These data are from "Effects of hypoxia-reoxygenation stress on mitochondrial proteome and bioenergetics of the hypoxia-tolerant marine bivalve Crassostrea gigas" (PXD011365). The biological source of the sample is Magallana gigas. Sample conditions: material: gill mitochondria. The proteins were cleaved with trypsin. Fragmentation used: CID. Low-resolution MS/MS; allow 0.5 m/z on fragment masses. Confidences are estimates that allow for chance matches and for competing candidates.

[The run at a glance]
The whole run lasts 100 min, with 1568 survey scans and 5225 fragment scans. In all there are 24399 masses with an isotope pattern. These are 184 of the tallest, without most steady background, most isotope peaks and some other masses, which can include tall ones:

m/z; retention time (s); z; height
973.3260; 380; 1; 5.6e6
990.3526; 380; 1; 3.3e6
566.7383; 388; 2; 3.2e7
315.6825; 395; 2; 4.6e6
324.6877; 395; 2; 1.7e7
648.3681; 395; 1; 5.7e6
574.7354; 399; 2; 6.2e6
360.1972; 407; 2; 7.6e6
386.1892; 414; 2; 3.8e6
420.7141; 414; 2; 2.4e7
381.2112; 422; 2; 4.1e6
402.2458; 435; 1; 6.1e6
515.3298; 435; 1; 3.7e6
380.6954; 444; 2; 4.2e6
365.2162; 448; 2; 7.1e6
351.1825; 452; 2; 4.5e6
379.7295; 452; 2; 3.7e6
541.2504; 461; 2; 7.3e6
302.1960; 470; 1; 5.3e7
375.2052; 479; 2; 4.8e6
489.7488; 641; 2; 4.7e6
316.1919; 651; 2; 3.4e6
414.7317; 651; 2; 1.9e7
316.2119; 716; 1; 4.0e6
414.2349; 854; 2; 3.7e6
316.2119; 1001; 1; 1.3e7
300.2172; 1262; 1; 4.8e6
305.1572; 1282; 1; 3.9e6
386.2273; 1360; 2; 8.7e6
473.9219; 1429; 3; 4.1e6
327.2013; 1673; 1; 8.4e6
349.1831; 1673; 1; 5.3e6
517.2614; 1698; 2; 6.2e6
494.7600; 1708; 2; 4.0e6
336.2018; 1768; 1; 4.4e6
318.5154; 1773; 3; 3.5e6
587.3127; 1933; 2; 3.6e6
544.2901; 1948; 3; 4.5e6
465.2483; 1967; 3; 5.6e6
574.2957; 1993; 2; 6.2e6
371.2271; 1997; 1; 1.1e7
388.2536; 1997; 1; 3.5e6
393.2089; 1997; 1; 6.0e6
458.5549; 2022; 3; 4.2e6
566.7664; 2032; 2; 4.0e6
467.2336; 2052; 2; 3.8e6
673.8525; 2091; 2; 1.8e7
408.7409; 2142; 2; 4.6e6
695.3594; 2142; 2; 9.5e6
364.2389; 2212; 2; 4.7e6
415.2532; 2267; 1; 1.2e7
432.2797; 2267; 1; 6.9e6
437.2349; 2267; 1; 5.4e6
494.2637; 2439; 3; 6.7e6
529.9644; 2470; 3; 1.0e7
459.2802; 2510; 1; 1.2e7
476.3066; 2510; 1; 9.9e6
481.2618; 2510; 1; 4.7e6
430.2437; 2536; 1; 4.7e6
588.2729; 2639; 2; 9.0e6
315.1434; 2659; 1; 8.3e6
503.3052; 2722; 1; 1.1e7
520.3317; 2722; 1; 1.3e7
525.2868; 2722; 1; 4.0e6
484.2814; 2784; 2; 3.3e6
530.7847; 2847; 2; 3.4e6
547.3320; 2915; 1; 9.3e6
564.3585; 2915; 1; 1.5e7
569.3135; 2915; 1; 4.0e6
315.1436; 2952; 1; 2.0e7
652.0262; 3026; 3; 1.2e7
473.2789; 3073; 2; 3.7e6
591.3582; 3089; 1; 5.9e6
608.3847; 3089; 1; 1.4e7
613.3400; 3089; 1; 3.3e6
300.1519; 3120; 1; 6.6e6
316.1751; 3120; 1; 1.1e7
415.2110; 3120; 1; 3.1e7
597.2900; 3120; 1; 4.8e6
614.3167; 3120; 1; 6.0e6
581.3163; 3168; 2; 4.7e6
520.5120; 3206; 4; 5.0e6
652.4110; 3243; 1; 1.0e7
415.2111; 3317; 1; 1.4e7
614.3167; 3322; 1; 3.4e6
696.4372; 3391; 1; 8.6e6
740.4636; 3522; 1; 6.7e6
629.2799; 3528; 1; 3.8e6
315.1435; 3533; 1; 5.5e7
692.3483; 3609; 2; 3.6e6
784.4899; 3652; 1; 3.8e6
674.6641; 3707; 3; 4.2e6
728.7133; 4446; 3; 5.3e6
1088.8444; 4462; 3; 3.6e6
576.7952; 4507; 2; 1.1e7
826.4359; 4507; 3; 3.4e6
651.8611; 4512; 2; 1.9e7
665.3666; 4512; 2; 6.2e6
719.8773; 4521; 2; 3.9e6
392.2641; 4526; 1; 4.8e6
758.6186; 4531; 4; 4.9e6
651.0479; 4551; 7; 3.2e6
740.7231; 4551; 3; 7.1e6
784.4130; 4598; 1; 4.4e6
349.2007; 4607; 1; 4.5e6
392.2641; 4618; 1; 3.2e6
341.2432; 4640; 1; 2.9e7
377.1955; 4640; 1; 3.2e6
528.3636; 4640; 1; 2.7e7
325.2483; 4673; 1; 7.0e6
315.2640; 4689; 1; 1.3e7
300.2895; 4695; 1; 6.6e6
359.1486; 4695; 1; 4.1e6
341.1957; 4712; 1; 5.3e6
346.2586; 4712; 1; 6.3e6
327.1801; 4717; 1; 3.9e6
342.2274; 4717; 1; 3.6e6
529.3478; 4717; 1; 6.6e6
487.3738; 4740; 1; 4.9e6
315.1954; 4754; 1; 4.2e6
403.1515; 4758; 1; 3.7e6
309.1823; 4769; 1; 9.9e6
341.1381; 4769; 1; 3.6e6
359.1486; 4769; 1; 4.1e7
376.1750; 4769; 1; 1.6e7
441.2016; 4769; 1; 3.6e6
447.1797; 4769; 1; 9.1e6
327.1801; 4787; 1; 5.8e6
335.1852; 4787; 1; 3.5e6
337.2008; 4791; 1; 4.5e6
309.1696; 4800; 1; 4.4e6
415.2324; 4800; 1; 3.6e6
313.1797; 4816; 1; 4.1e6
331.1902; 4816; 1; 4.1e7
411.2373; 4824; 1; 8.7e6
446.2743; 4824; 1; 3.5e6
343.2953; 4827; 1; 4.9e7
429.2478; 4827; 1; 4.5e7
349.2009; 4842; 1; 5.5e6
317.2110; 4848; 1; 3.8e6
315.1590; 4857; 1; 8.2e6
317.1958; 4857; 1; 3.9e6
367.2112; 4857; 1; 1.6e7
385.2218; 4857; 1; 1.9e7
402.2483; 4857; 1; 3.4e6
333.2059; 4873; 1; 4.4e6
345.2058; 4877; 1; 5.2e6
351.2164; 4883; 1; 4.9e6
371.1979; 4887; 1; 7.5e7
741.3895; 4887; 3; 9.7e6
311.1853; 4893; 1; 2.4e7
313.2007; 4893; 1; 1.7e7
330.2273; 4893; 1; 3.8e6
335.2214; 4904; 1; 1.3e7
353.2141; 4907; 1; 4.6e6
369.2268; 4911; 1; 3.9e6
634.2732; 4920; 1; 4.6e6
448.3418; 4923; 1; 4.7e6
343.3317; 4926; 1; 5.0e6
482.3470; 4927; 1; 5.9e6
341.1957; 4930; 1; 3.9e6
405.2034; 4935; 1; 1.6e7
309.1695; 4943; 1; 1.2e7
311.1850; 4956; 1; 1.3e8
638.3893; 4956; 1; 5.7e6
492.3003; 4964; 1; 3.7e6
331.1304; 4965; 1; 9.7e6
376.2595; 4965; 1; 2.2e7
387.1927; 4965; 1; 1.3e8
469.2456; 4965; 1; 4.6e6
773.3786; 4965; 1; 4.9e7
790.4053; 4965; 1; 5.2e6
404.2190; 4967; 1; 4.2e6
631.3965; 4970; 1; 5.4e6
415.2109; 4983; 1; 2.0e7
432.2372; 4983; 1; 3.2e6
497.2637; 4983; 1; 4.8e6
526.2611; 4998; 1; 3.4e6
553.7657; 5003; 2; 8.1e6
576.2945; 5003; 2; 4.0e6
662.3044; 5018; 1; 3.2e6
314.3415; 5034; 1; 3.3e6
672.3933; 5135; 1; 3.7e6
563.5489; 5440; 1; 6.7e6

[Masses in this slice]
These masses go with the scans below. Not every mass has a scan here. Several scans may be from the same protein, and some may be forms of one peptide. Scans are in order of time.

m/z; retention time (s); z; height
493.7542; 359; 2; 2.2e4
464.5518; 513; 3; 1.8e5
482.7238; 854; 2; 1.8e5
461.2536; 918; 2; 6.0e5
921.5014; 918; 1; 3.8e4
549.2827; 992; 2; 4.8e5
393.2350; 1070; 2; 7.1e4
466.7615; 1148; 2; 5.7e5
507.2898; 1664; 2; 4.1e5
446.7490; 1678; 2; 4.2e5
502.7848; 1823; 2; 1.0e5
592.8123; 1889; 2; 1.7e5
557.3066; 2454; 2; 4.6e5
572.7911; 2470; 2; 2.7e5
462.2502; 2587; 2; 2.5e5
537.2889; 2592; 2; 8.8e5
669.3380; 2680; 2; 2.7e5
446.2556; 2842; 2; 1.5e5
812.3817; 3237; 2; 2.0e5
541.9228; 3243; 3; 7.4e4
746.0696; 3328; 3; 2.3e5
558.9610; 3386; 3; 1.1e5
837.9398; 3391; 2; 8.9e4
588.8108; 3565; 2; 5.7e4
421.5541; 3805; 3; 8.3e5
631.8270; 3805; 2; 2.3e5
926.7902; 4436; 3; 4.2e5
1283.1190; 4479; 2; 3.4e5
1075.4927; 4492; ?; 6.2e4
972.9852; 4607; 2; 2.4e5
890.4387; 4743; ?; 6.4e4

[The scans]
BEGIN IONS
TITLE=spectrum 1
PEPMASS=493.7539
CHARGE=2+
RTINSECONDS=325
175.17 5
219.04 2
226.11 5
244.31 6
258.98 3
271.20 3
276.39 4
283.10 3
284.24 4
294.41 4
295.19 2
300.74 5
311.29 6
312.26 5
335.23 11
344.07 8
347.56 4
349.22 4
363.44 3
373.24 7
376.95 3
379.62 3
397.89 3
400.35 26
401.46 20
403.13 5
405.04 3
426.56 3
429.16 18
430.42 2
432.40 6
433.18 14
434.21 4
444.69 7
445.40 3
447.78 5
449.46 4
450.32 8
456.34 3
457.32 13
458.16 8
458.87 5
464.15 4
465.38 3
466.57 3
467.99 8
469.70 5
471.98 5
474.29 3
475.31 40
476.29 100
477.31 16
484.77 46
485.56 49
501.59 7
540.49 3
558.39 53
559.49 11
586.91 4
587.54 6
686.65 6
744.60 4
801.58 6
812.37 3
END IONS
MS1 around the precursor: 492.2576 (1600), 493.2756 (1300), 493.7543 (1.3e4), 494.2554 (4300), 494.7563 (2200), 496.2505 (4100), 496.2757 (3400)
Top candidate: ANDKGTPQR
Estimated confidence: firm, 99%
Peak annotations: y_5 558.39, prec-H2O 2+ 484.77, y_3 400.35, b_4 429.16, y_5 iso1 559.49, y_6 2+ 344.07, y_6 686.65, y_7 801.58, b_6 587.54, y_1 175.17, b_3-NH3 284.24, b_8 812.37, y_5-H2O 540.49

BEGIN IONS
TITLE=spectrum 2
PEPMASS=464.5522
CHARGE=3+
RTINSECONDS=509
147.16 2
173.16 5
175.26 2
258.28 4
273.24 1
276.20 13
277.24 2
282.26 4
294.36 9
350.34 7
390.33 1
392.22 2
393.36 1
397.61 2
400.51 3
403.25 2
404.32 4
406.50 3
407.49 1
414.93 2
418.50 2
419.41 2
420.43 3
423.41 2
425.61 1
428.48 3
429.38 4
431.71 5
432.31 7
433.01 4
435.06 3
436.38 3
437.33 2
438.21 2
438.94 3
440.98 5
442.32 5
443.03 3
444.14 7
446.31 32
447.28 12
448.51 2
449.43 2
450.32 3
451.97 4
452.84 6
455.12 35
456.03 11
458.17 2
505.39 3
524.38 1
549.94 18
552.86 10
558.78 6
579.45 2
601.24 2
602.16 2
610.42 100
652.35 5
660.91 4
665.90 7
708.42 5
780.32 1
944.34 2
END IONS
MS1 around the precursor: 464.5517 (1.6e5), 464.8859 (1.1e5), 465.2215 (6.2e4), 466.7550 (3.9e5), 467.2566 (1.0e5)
Top candidate: ATDGGNPPKYDEK
Estimated confidence: firm, 99%
Peak annotations: y_11 2+ 610.42, b_11-H2O 2+ 549.94, y_2 276.20, y_10 2+ 552.86, b_11 2+ 558.78, b_2 173.16, y_12 2+ 660.91, y_7 2+ 438.94

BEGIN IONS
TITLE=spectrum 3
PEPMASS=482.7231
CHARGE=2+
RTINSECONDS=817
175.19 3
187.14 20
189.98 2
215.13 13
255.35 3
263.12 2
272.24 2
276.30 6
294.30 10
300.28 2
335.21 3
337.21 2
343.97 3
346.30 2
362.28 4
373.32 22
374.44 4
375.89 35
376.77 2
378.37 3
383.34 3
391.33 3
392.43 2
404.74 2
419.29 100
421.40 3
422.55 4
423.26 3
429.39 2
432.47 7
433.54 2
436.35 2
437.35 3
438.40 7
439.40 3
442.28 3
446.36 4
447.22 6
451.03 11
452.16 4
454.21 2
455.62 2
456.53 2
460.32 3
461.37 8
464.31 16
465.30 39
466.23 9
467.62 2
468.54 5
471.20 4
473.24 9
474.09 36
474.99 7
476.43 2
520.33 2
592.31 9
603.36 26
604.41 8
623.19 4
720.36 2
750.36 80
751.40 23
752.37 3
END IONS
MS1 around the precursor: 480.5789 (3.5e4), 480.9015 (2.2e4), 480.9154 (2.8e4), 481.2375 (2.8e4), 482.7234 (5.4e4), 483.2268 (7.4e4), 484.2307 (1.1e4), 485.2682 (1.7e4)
Top candidate: TLM[Oxidation]DDPTR
Estimated confidence: firm, 98%
Peak annotations: y_6 750.36, prec-H2O 2+ 474.09, y_6 2+ 375.89, y_5 603.36, y_6 iso1 751.40, y_3 373.32, a_2 187.14, b_2 215.13, b_5 592.31, y_5 iso1 604.41, y_2 276.30, y_3 iso1 374.44, b_3 362.28, y_1 175.19

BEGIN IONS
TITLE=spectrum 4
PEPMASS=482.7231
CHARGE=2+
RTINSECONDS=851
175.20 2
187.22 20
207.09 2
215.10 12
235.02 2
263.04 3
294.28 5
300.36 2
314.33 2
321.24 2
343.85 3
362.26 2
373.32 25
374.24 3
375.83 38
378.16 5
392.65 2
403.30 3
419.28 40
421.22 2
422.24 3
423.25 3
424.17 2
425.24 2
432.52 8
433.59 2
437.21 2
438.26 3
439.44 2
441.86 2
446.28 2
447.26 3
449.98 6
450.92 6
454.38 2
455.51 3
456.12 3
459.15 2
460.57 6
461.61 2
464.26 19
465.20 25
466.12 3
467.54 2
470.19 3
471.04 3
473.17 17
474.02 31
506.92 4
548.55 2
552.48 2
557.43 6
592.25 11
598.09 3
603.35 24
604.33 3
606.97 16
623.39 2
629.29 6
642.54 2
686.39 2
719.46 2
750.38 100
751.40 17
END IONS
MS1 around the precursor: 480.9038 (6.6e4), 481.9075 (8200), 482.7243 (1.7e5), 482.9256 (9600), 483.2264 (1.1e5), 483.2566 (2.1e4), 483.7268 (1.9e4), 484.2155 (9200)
The same precursor as scan 3. Recurring here: that scan's b_2, b_3, b_5, y_1, y_3, y_5, y_6 and y_6 2+.
Top candidate: TLM[Oxidation]DDPTR
Estimated confidence: good, 95%
Peak annotations: y_6 750.38, y_6 2+ 375.83, prec-H2O 2+ 474.02, y_3 373.32, y_5 603.35, a_2 187.22, y_6 iso1 751.40, b_2 215.10, b_5 592.25, y_5 iso1 604.33, y_3 iso1 374.24, b_3 362.26, y_1 175.20

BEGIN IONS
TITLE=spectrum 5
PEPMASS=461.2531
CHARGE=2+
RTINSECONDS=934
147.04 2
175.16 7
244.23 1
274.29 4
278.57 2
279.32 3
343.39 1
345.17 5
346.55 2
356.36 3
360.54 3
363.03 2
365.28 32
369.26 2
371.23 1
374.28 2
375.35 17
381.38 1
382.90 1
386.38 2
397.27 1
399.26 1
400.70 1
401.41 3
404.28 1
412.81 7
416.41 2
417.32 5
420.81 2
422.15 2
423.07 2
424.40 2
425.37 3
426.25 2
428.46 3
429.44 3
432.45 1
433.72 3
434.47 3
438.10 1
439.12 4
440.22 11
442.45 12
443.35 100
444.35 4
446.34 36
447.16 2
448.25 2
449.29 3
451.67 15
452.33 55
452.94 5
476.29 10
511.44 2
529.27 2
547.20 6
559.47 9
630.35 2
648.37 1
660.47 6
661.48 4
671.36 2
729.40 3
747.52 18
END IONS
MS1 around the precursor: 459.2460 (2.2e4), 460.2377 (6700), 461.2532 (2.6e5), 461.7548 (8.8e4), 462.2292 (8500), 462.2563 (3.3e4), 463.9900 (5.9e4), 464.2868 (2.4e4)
Top candidate: SSSTLATVR
Estimated confidence: firm, 99%
Peak annotations: prec-H2O 2+ 452.33, y_4 446.34, y_7-H2O 2+ 365.28, y_7 747.52, y_3 375.35, b_5 476.29, y_5 559.47, y_6 660.47, b_4-H2O 345.17, y_2 274.29, b_6-H2O 529.27, y_4 iso1 447.16

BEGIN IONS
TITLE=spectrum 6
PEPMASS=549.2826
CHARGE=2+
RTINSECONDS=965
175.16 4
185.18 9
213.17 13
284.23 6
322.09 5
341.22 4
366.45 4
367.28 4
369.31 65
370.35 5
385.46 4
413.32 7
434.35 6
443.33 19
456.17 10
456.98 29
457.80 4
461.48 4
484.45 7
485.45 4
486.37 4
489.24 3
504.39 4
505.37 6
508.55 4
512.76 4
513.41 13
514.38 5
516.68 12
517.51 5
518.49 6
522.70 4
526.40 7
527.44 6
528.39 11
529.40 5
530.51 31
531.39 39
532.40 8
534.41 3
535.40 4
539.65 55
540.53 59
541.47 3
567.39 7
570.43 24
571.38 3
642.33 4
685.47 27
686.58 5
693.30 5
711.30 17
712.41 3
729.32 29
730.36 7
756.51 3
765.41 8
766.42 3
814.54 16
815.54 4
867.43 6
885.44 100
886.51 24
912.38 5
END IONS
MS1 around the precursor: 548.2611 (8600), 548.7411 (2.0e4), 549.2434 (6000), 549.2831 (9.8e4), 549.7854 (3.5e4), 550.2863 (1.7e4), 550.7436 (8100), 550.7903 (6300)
Top candidate: IVAEDGGSPPR
Estimated confidence: firm, 99%
Peak annotations: y_9 885.44, y_3 369.31, prec-H2O 2+ 540.53, b_8 729.32, y_7 685.47, y_6 570.43, y_9 iso1 886.51, y_9 2+ 443.33, b_8-H2O 711.30, y_8 814.54, b_2 213.17, y_5 513.41, b_5 528.39, y_4 456.17, a_2 185.18, b_8 iso1 730.36, b_4 413.32, b_6-H2O 567.39, b_3 284.23, y_9-H2O 867.43, y_3 iso1 370.35, y_7 iso1 686.58, y_5 iso1 514.38, b_5 iso1 529.40, a_4 385.46, b_7 642.33, y_1 175.16, y_8 iso1 815.54, b_8-H2O iso1 712.41, y_6 iso1 571.38

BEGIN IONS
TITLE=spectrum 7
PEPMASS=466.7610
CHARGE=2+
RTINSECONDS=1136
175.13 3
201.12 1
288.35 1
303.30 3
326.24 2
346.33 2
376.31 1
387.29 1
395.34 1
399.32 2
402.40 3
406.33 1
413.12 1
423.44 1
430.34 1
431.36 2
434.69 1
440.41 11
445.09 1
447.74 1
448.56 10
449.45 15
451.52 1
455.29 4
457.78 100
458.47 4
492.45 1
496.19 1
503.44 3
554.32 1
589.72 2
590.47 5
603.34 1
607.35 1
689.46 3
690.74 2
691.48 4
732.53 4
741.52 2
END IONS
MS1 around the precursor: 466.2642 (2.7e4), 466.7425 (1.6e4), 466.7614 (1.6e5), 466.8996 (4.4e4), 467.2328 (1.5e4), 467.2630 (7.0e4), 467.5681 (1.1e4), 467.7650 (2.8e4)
Top candidate: QLTSTNIR
Estimated confidence: good, 95%
Peak annotations: prec-H2O 2+ 457.78, y_5 590.47, y_6 691.48, y_3 402.40, y_1 175.13, b_7-NH3 741.52, y_6 2+ 346.33, b_3-NH3 326.24

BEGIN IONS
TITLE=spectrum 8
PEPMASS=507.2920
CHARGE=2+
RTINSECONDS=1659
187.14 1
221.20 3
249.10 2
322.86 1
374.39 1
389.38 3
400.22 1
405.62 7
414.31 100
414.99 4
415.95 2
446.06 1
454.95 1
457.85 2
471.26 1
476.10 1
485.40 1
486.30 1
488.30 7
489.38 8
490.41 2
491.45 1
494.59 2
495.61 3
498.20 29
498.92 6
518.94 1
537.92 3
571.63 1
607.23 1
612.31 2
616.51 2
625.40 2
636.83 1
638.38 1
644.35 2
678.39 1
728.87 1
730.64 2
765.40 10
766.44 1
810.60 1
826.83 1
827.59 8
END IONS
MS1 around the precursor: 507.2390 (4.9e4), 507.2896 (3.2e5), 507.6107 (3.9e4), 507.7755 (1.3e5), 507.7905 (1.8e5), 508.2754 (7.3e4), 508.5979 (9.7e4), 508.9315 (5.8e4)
Top candidate: VSPNGAVTLR
Estimated confidence: firm, 99%
Peak annotations: y_8 2+ 414.31, prec-H2O 2+ 498.20, y_8 827.59, y_4 488.30, y_3 389.38, y_9 2+ 457.85, y_6 616.51

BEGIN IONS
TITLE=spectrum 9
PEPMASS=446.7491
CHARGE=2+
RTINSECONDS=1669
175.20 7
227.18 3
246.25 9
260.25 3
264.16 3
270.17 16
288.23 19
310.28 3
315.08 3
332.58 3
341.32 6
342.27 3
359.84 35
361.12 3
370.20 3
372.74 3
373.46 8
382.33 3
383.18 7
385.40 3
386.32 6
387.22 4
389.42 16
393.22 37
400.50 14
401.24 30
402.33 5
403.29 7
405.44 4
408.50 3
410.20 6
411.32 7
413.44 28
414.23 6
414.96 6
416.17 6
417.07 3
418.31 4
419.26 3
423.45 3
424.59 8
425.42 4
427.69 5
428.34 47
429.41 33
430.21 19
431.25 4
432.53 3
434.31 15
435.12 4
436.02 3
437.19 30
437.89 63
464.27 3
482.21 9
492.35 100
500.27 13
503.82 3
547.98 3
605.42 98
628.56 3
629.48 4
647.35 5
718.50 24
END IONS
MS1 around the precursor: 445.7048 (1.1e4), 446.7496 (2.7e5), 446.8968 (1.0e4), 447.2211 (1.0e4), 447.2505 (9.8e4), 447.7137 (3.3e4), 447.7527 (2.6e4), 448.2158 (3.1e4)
Top candidate: SSILVM[Oxidation]AR
Estimated confidence: firm, 99%
Peak annotations: y_4 492.35, y_5 605.42, prec-H2O 2+ 437.89, y_3 393.22, y_6 2+ 359.84, b_4 401.24, y_6 or b_7 718.50, b_3 288.23, b_3-H2O 270.17, b_5 500.27, y_2 246.25, b_4 iso1 402.33, b_6 647.35, b_6-H2O 629.48, a_3 260.25

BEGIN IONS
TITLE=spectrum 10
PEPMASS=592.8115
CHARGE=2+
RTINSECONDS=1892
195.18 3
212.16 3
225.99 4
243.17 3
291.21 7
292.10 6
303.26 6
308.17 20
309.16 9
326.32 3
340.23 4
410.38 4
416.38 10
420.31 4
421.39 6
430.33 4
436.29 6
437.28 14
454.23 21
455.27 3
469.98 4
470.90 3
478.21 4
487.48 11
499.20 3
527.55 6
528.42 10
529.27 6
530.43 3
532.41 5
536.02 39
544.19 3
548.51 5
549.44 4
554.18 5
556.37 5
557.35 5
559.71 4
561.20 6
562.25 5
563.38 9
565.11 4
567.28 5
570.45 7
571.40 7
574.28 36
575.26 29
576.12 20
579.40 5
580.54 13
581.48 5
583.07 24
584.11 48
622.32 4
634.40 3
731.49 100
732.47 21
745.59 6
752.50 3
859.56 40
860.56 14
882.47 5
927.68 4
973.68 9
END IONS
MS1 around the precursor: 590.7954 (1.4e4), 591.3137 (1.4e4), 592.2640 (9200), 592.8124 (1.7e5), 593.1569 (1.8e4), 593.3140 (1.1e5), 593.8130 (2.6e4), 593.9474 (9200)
Top candidate: NPNQPAFIQR
Estimated confidence: firm, 99%
Peak annotations: y_6 731.49, prec-H2O 2+ 584.11, y_7 859.56, y_9 2+ 536.02, y_6 iso1 732.47, b_4 454.23, b_3-H2O 308.17, b_4-NH3 437.28, y_7 iso1 860.56, y_8 2+ 487.48, y_3 416.38, y_4 563.38, y_8 973.68, b_4-H2O 436.29, y_2 303.26, b_8 882.47, b_6 622.32, y_7 2+ 430.33, b_2 212.16, b_2-NH3 195.18, b_3 326.32, b_7-NH3 752.50, y_5 634.40, b_4 iso1 455.27

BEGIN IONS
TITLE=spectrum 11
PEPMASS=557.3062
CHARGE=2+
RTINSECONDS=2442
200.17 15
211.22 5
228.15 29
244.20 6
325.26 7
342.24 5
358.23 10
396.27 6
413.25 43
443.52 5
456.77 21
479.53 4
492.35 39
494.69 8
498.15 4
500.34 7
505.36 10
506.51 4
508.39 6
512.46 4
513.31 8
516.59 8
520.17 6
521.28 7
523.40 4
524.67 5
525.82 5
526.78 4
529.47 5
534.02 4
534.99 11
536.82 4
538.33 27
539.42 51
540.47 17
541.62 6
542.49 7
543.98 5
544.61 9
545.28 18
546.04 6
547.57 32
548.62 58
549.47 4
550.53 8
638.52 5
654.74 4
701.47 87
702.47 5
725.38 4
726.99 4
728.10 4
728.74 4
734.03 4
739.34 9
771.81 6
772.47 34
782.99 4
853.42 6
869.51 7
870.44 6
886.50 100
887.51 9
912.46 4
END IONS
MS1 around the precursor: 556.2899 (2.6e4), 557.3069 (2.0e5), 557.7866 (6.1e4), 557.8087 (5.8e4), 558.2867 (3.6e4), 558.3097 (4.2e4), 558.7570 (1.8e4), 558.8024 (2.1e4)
Top candidate: NLNAPVFNPK
Estimated confidence: firm, 99%
Peak annotations: y_8 886.50, y_6 701.47, prec-H2O 2+ 548.62, b_4 413.25, b_5-H2O 492.35, y_7 772.47, b_2 228.15, a_2 200.17, y_3 358.23, y_4 505.36, y_8 iso1 887.51, b_7-NH3 739.34, b_3-NH3 325.26, y_8-NH3 869.51, y_9 2+ 500.34, b_4-NH3 396.27, y_2 244.20, b_8-NH3 853.42, b_3 342.24, b_2-NH3 211.22, y_6 iso1 702.47, y_4 iso1 506.51

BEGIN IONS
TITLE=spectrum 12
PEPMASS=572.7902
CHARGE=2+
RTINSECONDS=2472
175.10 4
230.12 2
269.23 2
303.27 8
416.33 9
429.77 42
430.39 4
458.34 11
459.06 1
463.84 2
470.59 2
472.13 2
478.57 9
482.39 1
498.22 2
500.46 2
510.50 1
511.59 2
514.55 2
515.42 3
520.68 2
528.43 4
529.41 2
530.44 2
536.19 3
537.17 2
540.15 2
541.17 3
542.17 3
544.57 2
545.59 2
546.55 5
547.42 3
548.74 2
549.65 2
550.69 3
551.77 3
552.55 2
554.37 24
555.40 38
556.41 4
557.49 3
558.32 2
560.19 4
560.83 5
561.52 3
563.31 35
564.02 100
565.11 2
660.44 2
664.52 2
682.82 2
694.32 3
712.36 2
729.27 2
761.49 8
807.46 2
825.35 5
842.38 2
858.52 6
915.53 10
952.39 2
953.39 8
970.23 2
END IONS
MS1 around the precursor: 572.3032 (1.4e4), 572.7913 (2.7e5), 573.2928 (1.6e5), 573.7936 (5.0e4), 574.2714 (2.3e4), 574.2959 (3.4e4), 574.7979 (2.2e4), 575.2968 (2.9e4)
Top candidate: DNGPPTFIQR
Estimated confidence: firm, 99%
Peak annotations: prec-H2O 2+ 564.02, y_7 2+ 429.77, y_4 563.31, a_6 554.37, y_8 2+ 458.34, y_8 915.53, y_3 416.33, y_2 303.27, b_9-NH3 953.39, y_6 761.49, y_7 858.52, b_8-NH3 825.35, y_1 175.10, y_9 2+ 515.42, b_7-NH3 712.36, b_7 729.27, b_8 842.38

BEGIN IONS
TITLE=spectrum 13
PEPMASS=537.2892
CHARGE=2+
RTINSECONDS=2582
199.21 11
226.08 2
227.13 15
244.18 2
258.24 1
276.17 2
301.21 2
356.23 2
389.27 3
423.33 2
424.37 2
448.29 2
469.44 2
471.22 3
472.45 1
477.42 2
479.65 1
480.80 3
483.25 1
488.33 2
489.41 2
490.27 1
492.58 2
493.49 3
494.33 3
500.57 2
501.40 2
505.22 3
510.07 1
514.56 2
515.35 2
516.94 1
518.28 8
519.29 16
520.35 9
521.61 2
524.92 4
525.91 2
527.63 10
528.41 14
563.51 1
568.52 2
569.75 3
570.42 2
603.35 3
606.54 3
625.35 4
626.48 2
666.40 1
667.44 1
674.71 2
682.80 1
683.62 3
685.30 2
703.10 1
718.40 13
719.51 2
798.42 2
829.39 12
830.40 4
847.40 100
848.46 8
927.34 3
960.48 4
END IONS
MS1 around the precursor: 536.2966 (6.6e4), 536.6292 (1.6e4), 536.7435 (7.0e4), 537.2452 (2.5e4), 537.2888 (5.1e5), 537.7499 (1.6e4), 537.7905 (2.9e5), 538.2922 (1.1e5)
Top candidate: LLEDDVIEK
Estimated confidence: firm, 99%
Peak annotations: y_7 847.40, b_2 227.13, prec-H2O 2+ 528.41, y_6 718.40, y_7-H2O 829.39, a_2 199.21, y_7 iso1 848.46, y_8 960.48, y_8 2+ 480.80, y_5 603.35, y_3 389.27, b_8 927.34, b_4 471.22, y_4 488.33, y_7 2+ 424.37, b_7 798.42, b_3 356.23, y_6 iso1 719.51

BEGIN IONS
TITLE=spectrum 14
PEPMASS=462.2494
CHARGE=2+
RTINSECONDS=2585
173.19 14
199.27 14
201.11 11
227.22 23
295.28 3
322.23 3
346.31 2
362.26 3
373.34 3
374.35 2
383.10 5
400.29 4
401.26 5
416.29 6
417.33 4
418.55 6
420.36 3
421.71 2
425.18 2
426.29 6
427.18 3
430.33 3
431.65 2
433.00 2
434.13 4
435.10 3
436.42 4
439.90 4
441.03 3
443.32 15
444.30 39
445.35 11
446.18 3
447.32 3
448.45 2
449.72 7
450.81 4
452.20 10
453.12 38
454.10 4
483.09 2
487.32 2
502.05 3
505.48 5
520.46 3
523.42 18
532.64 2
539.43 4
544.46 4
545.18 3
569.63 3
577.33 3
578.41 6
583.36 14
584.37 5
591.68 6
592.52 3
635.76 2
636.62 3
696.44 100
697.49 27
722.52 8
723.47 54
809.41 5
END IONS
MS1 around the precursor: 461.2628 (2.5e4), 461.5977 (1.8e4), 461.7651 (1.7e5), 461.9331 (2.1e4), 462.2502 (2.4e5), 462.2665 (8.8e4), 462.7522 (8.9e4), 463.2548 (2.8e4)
Top candidate: SISISNFR
Estimated confidence: good, 85%
Peak annotations: y_6 723.47, prec-H2O 2+ 453.12, y_4 523.42, a_2 173.19, b_2 201.11, b_4 401.26, y_3 436.42, y_2 322.23

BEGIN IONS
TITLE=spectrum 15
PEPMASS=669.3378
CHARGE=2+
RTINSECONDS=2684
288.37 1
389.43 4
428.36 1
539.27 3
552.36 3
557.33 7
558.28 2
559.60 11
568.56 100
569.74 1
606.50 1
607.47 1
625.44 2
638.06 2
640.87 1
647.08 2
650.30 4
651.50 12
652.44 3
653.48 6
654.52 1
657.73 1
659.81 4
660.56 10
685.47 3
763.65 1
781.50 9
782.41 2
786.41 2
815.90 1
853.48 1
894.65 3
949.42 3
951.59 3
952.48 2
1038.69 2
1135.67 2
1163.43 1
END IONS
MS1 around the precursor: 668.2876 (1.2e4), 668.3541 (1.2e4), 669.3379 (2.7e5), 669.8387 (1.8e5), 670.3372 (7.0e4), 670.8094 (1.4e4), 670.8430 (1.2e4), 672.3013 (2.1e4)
Top candidate: SDPSGLQTYTLR
Estimated confidence: firm, 99%
Peak annotations: y_10 2+ 568.56, y_10-H2O 2+ 559.60, prec-H2O 2+ 660.56, y_6 781.50, b_6 557.33, y_5 653.48, y_3 389.43, y_7 894.65, y_4 552.36, b_9 949.42, y_8 951.59, b_7 685.47, b_6-H2O 539.27, y_6 iso1 782.41, b_8 786.41, y_8 iso1 952.48, b_6 iso1 558.28, y_5 iso1 654.52

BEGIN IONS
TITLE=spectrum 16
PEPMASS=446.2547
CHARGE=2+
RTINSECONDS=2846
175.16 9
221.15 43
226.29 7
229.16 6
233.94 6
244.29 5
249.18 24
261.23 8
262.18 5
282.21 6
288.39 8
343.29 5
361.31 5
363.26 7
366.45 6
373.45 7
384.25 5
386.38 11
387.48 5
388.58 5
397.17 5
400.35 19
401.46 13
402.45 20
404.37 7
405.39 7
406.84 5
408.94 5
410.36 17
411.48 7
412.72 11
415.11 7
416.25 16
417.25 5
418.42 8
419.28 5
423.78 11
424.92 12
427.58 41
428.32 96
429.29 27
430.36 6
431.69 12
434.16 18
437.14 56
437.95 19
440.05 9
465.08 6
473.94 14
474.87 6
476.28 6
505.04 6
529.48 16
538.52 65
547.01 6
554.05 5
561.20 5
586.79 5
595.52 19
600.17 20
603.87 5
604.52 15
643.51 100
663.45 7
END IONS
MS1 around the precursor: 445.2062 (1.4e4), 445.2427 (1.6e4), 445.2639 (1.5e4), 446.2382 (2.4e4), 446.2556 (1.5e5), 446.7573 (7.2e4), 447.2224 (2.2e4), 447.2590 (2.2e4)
Top candidate: TFNLQLR
Estimated confidence: good, 95%
Peak annotations: y_5 643.51, prec-H2O 2+ 437.14, a_2 221.15, b_2 249.18, y_3 416.25, y_4 529.48, b_5 604.52, y_1 175.16, y_2 288.39, b_3 363.26, b_4 476.28, y_3 iso1 417.25

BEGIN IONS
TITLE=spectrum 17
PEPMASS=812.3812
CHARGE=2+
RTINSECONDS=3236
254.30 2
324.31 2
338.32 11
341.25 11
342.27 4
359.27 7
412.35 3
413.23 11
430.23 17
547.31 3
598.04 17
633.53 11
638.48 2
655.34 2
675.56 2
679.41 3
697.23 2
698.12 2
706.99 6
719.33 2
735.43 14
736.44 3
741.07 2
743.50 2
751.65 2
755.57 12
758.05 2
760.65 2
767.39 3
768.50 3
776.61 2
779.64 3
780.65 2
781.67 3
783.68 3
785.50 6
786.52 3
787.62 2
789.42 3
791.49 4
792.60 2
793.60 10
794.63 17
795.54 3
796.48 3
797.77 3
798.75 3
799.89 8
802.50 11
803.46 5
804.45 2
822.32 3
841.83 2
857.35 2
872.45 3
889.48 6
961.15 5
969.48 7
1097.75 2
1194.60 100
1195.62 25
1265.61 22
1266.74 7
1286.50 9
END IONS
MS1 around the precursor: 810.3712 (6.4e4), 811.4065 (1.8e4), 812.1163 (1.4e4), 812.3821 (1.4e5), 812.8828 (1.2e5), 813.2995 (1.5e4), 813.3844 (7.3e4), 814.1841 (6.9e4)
Top candidate: NPFAPQFSPNADYR
Estimated confidence: firm, 99%
Peak annotations: y_10 1194.60, y_10 iso1 1195.62, y_11 1265.61, y_10 2+ 598.04, b_4 430.23, y_6 735.43, y_13 2+ 755.57, b_7 802.50, b_3-H2O 341.25, y_11 2+ 633.53, b_4-NH3 413.23, y_2 338.32, b_12 1286.50, b_3 359.27, y_11 iso1 1266.74, y_12 2+ 706.99, b_7-NH3 785.50, b_8 889.48, b_7-NH3 iso1 786.52, y_6 iso1 736.44, b_8-NH3 872.45, b_6 655.34

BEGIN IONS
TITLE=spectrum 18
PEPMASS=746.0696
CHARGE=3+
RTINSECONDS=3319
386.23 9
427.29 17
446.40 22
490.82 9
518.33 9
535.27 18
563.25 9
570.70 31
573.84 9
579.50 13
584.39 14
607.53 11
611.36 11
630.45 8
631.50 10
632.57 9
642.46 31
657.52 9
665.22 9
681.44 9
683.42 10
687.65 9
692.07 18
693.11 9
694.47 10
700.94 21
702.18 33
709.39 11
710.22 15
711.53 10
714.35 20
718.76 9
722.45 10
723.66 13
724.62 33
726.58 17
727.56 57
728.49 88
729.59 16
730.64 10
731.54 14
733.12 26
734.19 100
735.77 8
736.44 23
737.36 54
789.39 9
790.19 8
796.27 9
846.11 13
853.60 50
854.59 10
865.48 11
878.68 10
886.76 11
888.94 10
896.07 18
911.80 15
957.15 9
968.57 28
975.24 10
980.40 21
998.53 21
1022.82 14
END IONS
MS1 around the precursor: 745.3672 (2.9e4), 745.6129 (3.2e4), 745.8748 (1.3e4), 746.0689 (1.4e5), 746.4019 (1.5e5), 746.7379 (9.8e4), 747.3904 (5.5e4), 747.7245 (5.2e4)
Top candidate: QPVSSSVITVAAQDPNPVGTIR
Estimated confidence: good, 90%
Peak annotations: y_8 853.60, b_12 2+ 570.70, y_6 642.46, y_9 968.57, y_4 446.40, b_10 998.53, b_18 2+ 896.07, b_11 2+ 535.27, y_11 2+ 584.39, b_20 2+ 975.24, y_8 iso1 854.59

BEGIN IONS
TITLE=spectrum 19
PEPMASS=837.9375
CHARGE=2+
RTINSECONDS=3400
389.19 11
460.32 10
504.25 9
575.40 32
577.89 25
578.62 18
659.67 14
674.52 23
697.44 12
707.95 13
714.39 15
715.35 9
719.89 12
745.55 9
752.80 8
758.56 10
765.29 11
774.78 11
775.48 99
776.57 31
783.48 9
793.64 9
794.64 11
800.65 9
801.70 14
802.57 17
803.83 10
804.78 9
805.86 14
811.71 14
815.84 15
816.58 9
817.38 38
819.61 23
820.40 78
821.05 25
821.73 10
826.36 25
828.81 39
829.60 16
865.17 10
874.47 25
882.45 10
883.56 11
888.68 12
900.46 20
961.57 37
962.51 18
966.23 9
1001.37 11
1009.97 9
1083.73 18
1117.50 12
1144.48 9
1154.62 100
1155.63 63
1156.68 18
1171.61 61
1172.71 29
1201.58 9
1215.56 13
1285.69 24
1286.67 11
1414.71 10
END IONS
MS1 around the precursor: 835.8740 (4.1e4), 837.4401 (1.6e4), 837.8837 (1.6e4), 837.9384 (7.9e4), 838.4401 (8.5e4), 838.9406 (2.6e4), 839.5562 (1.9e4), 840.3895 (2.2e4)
Top candidate: FIENPISVTVDQNAK
Estimated confidence: firm, 99%
Peak annotations: y_11-NH3 1154.62, y_7 775.48, y_11-NH3 iso1 1155.63, y_11 1171.61, prec-H2O 2+ 828.81, y_9 961.57, y_5 575.40, y_7 iso1 776.57, y_11 iso1 1172.71, y_8 874.47, y_12 1285.69, y_6 674.52, b_8 900.46, y_9 iso1 962.51, b_6 714.39, y_13 2+ 707.95, b_11 1215.56, b_6-NH3 697.44, b_8-NH3 883.56, y_12 iso1 1286.67, y_4 460.32, b_8-H2O 882.45, y_13 1414.71, b_6 iso1 715.35, b_4 504.25, b_7-H2O 783.48

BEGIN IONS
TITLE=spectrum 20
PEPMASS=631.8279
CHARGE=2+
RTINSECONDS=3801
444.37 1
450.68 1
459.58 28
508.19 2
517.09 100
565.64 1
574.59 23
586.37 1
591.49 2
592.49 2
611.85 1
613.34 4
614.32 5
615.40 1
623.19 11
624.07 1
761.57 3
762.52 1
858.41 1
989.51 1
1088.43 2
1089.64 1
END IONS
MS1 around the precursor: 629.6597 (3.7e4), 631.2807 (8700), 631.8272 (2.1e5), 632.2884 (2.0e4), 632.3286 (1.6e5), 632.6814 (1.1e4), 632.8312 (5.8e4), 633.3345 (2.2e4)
Top candidate: DDDRGLFGLVR
Estimated confidence: firm, 99%
Peak annotations: y_9 2+ 517.09, y_8 2+ 459.58, y_10 2+ 574.59, prec-H2O 2+ 623.19, y_7 761.57, b_10 1088.43, b_9 989.51, b_8-H2O 858.41, y_7 iso1 762.52, y_4 444.37

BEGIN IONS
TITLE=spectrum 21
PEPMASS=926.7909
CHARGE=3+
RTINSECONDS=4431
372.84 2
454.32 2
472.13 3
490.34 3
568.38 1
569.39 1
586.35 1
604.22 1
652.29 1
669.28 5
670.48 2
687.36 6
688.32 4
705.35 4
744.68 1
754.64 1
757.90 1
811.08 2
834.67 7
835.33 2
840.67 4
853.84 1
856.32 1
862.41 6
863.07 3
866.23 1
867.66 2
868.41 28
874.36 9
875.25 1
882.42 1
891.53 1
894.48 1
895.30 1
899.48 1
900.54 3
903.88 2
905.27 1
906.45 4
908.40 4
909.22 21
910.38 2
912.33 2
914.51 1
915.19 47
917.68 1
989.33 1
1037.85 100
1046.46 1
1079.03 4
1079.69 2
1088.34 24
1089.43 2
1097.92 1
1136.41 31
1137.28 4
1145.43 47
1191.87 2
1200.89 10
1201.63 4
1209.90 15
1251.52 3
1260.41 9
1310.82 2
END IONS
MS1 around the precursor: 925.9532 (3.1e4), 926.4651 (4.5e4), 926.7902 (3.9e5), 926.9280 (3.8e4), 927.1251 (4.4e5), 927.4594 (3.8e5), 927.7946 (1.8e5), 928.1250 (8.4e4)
Top candidate: SATTENTPDGAIIFSTEAIDQDLRGR
Estimated confidence: firm, 99%
Peak annotations: y_19 2+ 1037.85, y_21 2+ 1145.43, b_17 2+ 868.41, y_20 2+ 1088.34, y_22 2+ 1209.90, y_22-H2O 2+ 1200.89, y_23 2+ 1260.41, y_24 3+ 874.36, b_7-H2O 687.36, y_23 3+ 840.67, y_20-H2O 2+ 1079.03, b_7 705.35, b_5-H2O 472.13, b_5 490.34, b_18 2+ 903.88, y_6 2+ 372.84

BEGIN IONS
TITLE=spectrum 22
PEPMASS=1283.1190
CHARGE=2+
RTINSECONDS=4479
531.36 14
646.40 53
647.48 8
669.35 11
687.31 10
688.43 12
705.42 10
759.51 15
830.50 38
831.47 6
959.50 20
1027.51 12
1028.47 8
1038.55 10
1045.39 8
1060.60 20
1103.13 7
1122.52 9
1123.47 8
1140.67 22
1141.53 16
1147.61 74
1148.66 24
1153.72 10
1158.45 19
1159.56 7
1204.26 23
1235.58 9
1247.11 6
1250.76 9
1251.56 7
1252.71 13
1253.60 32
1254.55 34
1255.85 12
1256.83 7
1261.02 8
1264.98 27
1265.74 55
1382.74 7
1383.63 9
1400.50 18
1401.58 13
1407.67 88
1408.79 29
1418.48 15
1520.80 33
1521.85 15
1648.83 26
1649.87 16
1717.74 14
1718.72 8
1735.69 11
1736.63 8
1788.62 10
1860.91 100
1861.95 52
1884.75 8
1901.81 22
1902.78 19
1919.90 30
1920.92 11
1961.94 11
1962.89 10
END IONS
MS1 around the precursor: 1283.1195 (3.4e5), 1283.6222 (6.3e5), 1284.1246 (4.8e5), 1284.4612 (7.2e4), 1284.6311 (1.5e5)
Compared with scan 21, the neutral mass is about 213.13 Da lighter. Shared peaks include that scan's b_7. Moved by the same mass, divided by the ion's charge: that scan's y_21 2+ to 1038.55 (y_19 2+ here), y_22 2+ to 1103.13 (y_20 2+ here), y_23 2+ to 1153.72 (y_21 2+ here).
Top candidate: SATTENTPDGAIIFSTEAIDQDLR
Estimated confidence: firm, 99%
Peak annotations: y_17 1860.91, y_12 1407.67, y_10 1147.61, y_5 646.40, y_17 iso1 1861.95, y_7 830.50, b_13-NH3 1254.55, y_13 1520.80, b_13-H2O 1253.60, b_19 1919.90, y_12 iso1 1408.79, y_15 1648.83, y_10 iso1 1148.66, y_22 2+ 1204.26, y_9 1060.60, y_8 959.50, b_12 1158.45, y_15 iso1 1649.87, y_13 iso1 1521.85, y_6 759.51, y_4 531.36, b_17-H2O 1717.74, b_11-H2O 1027.51, b_7-NH3 688.43, b_19 iso1 1920.92, y_18 1961.94, b_17 1735.69, y_19 2+ 1038.55, b_7 705.42, y_18 iso1 1962.89, b_7-H2O 687.31, y_21 2+ 1153.72, y_5 iso1 647.48, b_11 1045.39, b_17 iso1 1736.63, b_12 iso1 1159.56, y_20 2+ 1103.13, y_7 iso1 831.47

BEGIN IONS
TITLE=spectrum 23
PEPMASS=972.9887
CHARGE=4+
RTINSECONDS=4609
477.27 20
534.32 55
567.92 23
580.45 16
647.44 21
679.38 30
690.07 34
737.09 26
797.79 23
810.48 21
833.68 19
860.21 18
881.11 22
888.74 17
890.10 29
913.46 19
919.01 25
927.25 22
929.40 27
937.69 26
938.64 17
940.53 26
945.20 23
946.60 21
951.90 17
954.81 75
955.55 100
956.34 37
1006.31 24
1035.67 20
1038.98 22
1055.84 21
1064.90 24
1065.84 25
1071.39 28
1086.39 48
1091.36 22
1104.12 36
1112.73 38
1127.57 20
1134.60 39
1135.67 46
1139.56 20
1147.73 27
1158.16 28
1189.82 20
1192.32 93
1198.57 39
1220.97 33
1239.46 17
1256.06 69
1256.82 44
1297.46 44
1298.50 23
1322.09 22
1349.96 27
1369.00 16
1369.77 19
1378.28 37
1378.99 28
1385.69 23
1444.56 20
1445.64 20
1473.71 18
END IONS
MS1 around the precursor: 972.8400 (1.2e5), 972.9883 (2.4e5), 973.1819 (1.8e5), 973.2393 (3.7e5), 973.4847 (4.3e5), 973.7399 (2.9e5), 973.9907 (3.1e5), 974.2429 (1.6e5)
Top candidate: YDITEFENAPVDKFLTQVLATDPM[Oxidation]PGSTLVYEIR
Estimated confidence: good, 90%
Peak annotations: b_22 2+ 1256.06, b_21 2+ 1198.57, y_10 1134.60, b_19 2+ 1112.73, b_24 2+ 1378.28, y_12 2+ 690.07, y_5 679.38, y_16 2+ 890.10, y_10 2+ 567.92, b_21-H2O 2+ 1189.82, y_15 2+ 833.68, y_4 580.45

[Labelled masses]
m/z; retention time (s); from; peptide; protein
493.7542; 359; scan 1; ANDKGTPQR; Protocadherin Fat 4 (K1QB61)
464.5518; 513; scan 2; ATDGGNPPKYDEK; Protocadherin Fat 4 (K1QB61)
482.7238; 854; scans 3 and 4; TLM[Oxidation]DDPTR; Protocadherin Fat 4 (K1QB61)
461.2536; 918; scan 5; SSSTLATVR; Protocadherin Fat 4 (K1QB61)
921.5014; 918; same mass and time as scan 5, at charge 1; SSSTLATVR; Protocadherin Fat 4 (K1QB61)
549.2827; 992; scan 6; IVAEDGGSPPR; Protocadherin Fat 4 (K1QB61)
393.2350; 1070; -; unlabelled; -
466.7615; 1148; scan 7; QLTSTNIR; Protocadherin Fat 4 (K1QB61)
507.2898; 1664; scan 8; VSPNGAVTLR; Protocadherin Fat 4 (K1QB61)
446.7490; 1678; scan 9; SSILVM[Oxidation]AR; Protocadherin Fat 4 (K1QB61)
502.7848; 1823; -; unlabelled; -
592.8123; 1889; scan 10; NPNQPAFIQR; Protocadherin Fat 4 (K1QB61)
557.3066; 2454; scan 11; NLNAPVFNPK; Protocadherin Fat 4 (K1QB61)
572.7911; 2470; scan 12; DNGPPTFIQR; Protocadherin Fat 4 (K1QB61)
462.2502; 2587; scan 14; SISISNFR; a variant or close relative of Protocadherin Fat 4 (K1QB61)
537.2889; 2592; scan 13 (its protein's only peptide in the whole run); LLEDDVIEK; General transcription factor 3C polypeptide 1 (K1R465) (rests on one peptide)
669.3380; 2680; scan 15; SDPSGLQTYTLR; Protocadherin Fat 4 (K1QB61)
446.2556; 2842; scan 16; TFNLQLR; Protocadherin Fat 4 (K1QB61)
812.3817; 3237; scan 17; NPFAPQFSPNADYR; Protocadherin Fat 4 (K1QB61)
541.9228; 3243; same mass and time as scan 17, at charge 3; NPFAPQFSPNADYR; Protocadherin Fat 4 (K1QB61)
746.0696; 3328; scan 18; QPVSSSVITVAAQDPNPVGTIR; Protocadherin Fat 4 (K1QB61)
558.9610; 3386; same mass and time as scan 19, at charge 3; FIENPISVTVDQNAK; a variant or close relative of Protocadherin Fat 4 (K1QB61)
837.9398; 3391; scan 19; FIENPISVTVDQNAK; a variant or close relative of Protocadherin Fat 4 (K1QB61)
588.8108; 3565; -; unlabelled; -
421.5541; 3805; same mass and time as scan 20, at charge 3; DDDRGLFGLVR; Protocadherin Fat 4 (K1QB61)
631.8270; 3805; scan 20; DDDRGLFGLVR; Protocadherin Fat 4 (K1QB61)
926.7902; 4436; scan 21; SATTENTPDGAIIFSTEAIDQDLRGR; Protocadherin Fat 4 (K1QB61)
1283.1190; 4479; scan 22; SATTENTPDGAIIFSTEAIDQDLR; Protocadherin Fat 4 (K1QB61)
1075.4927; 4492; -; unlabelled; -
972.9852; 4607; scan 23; YDITEFENAPVDKFLTQVLATDPM[Oxidation]PGSTLVYEIR; Protocadherin Fat 4 (K1QB61)
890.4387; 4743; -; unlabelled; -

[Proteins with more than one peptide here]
- Scans 1, 2, 3, 4, 5, 6, 7, 8, 9, 10, 11, 12, 14, 15, 16, 17, 18, 19, 20, 21, 22 and 23: 21 peptides of Protocadherin Fat 4 (CGI_10011029, K1QB61, Magallana gigas) or of its close relatives.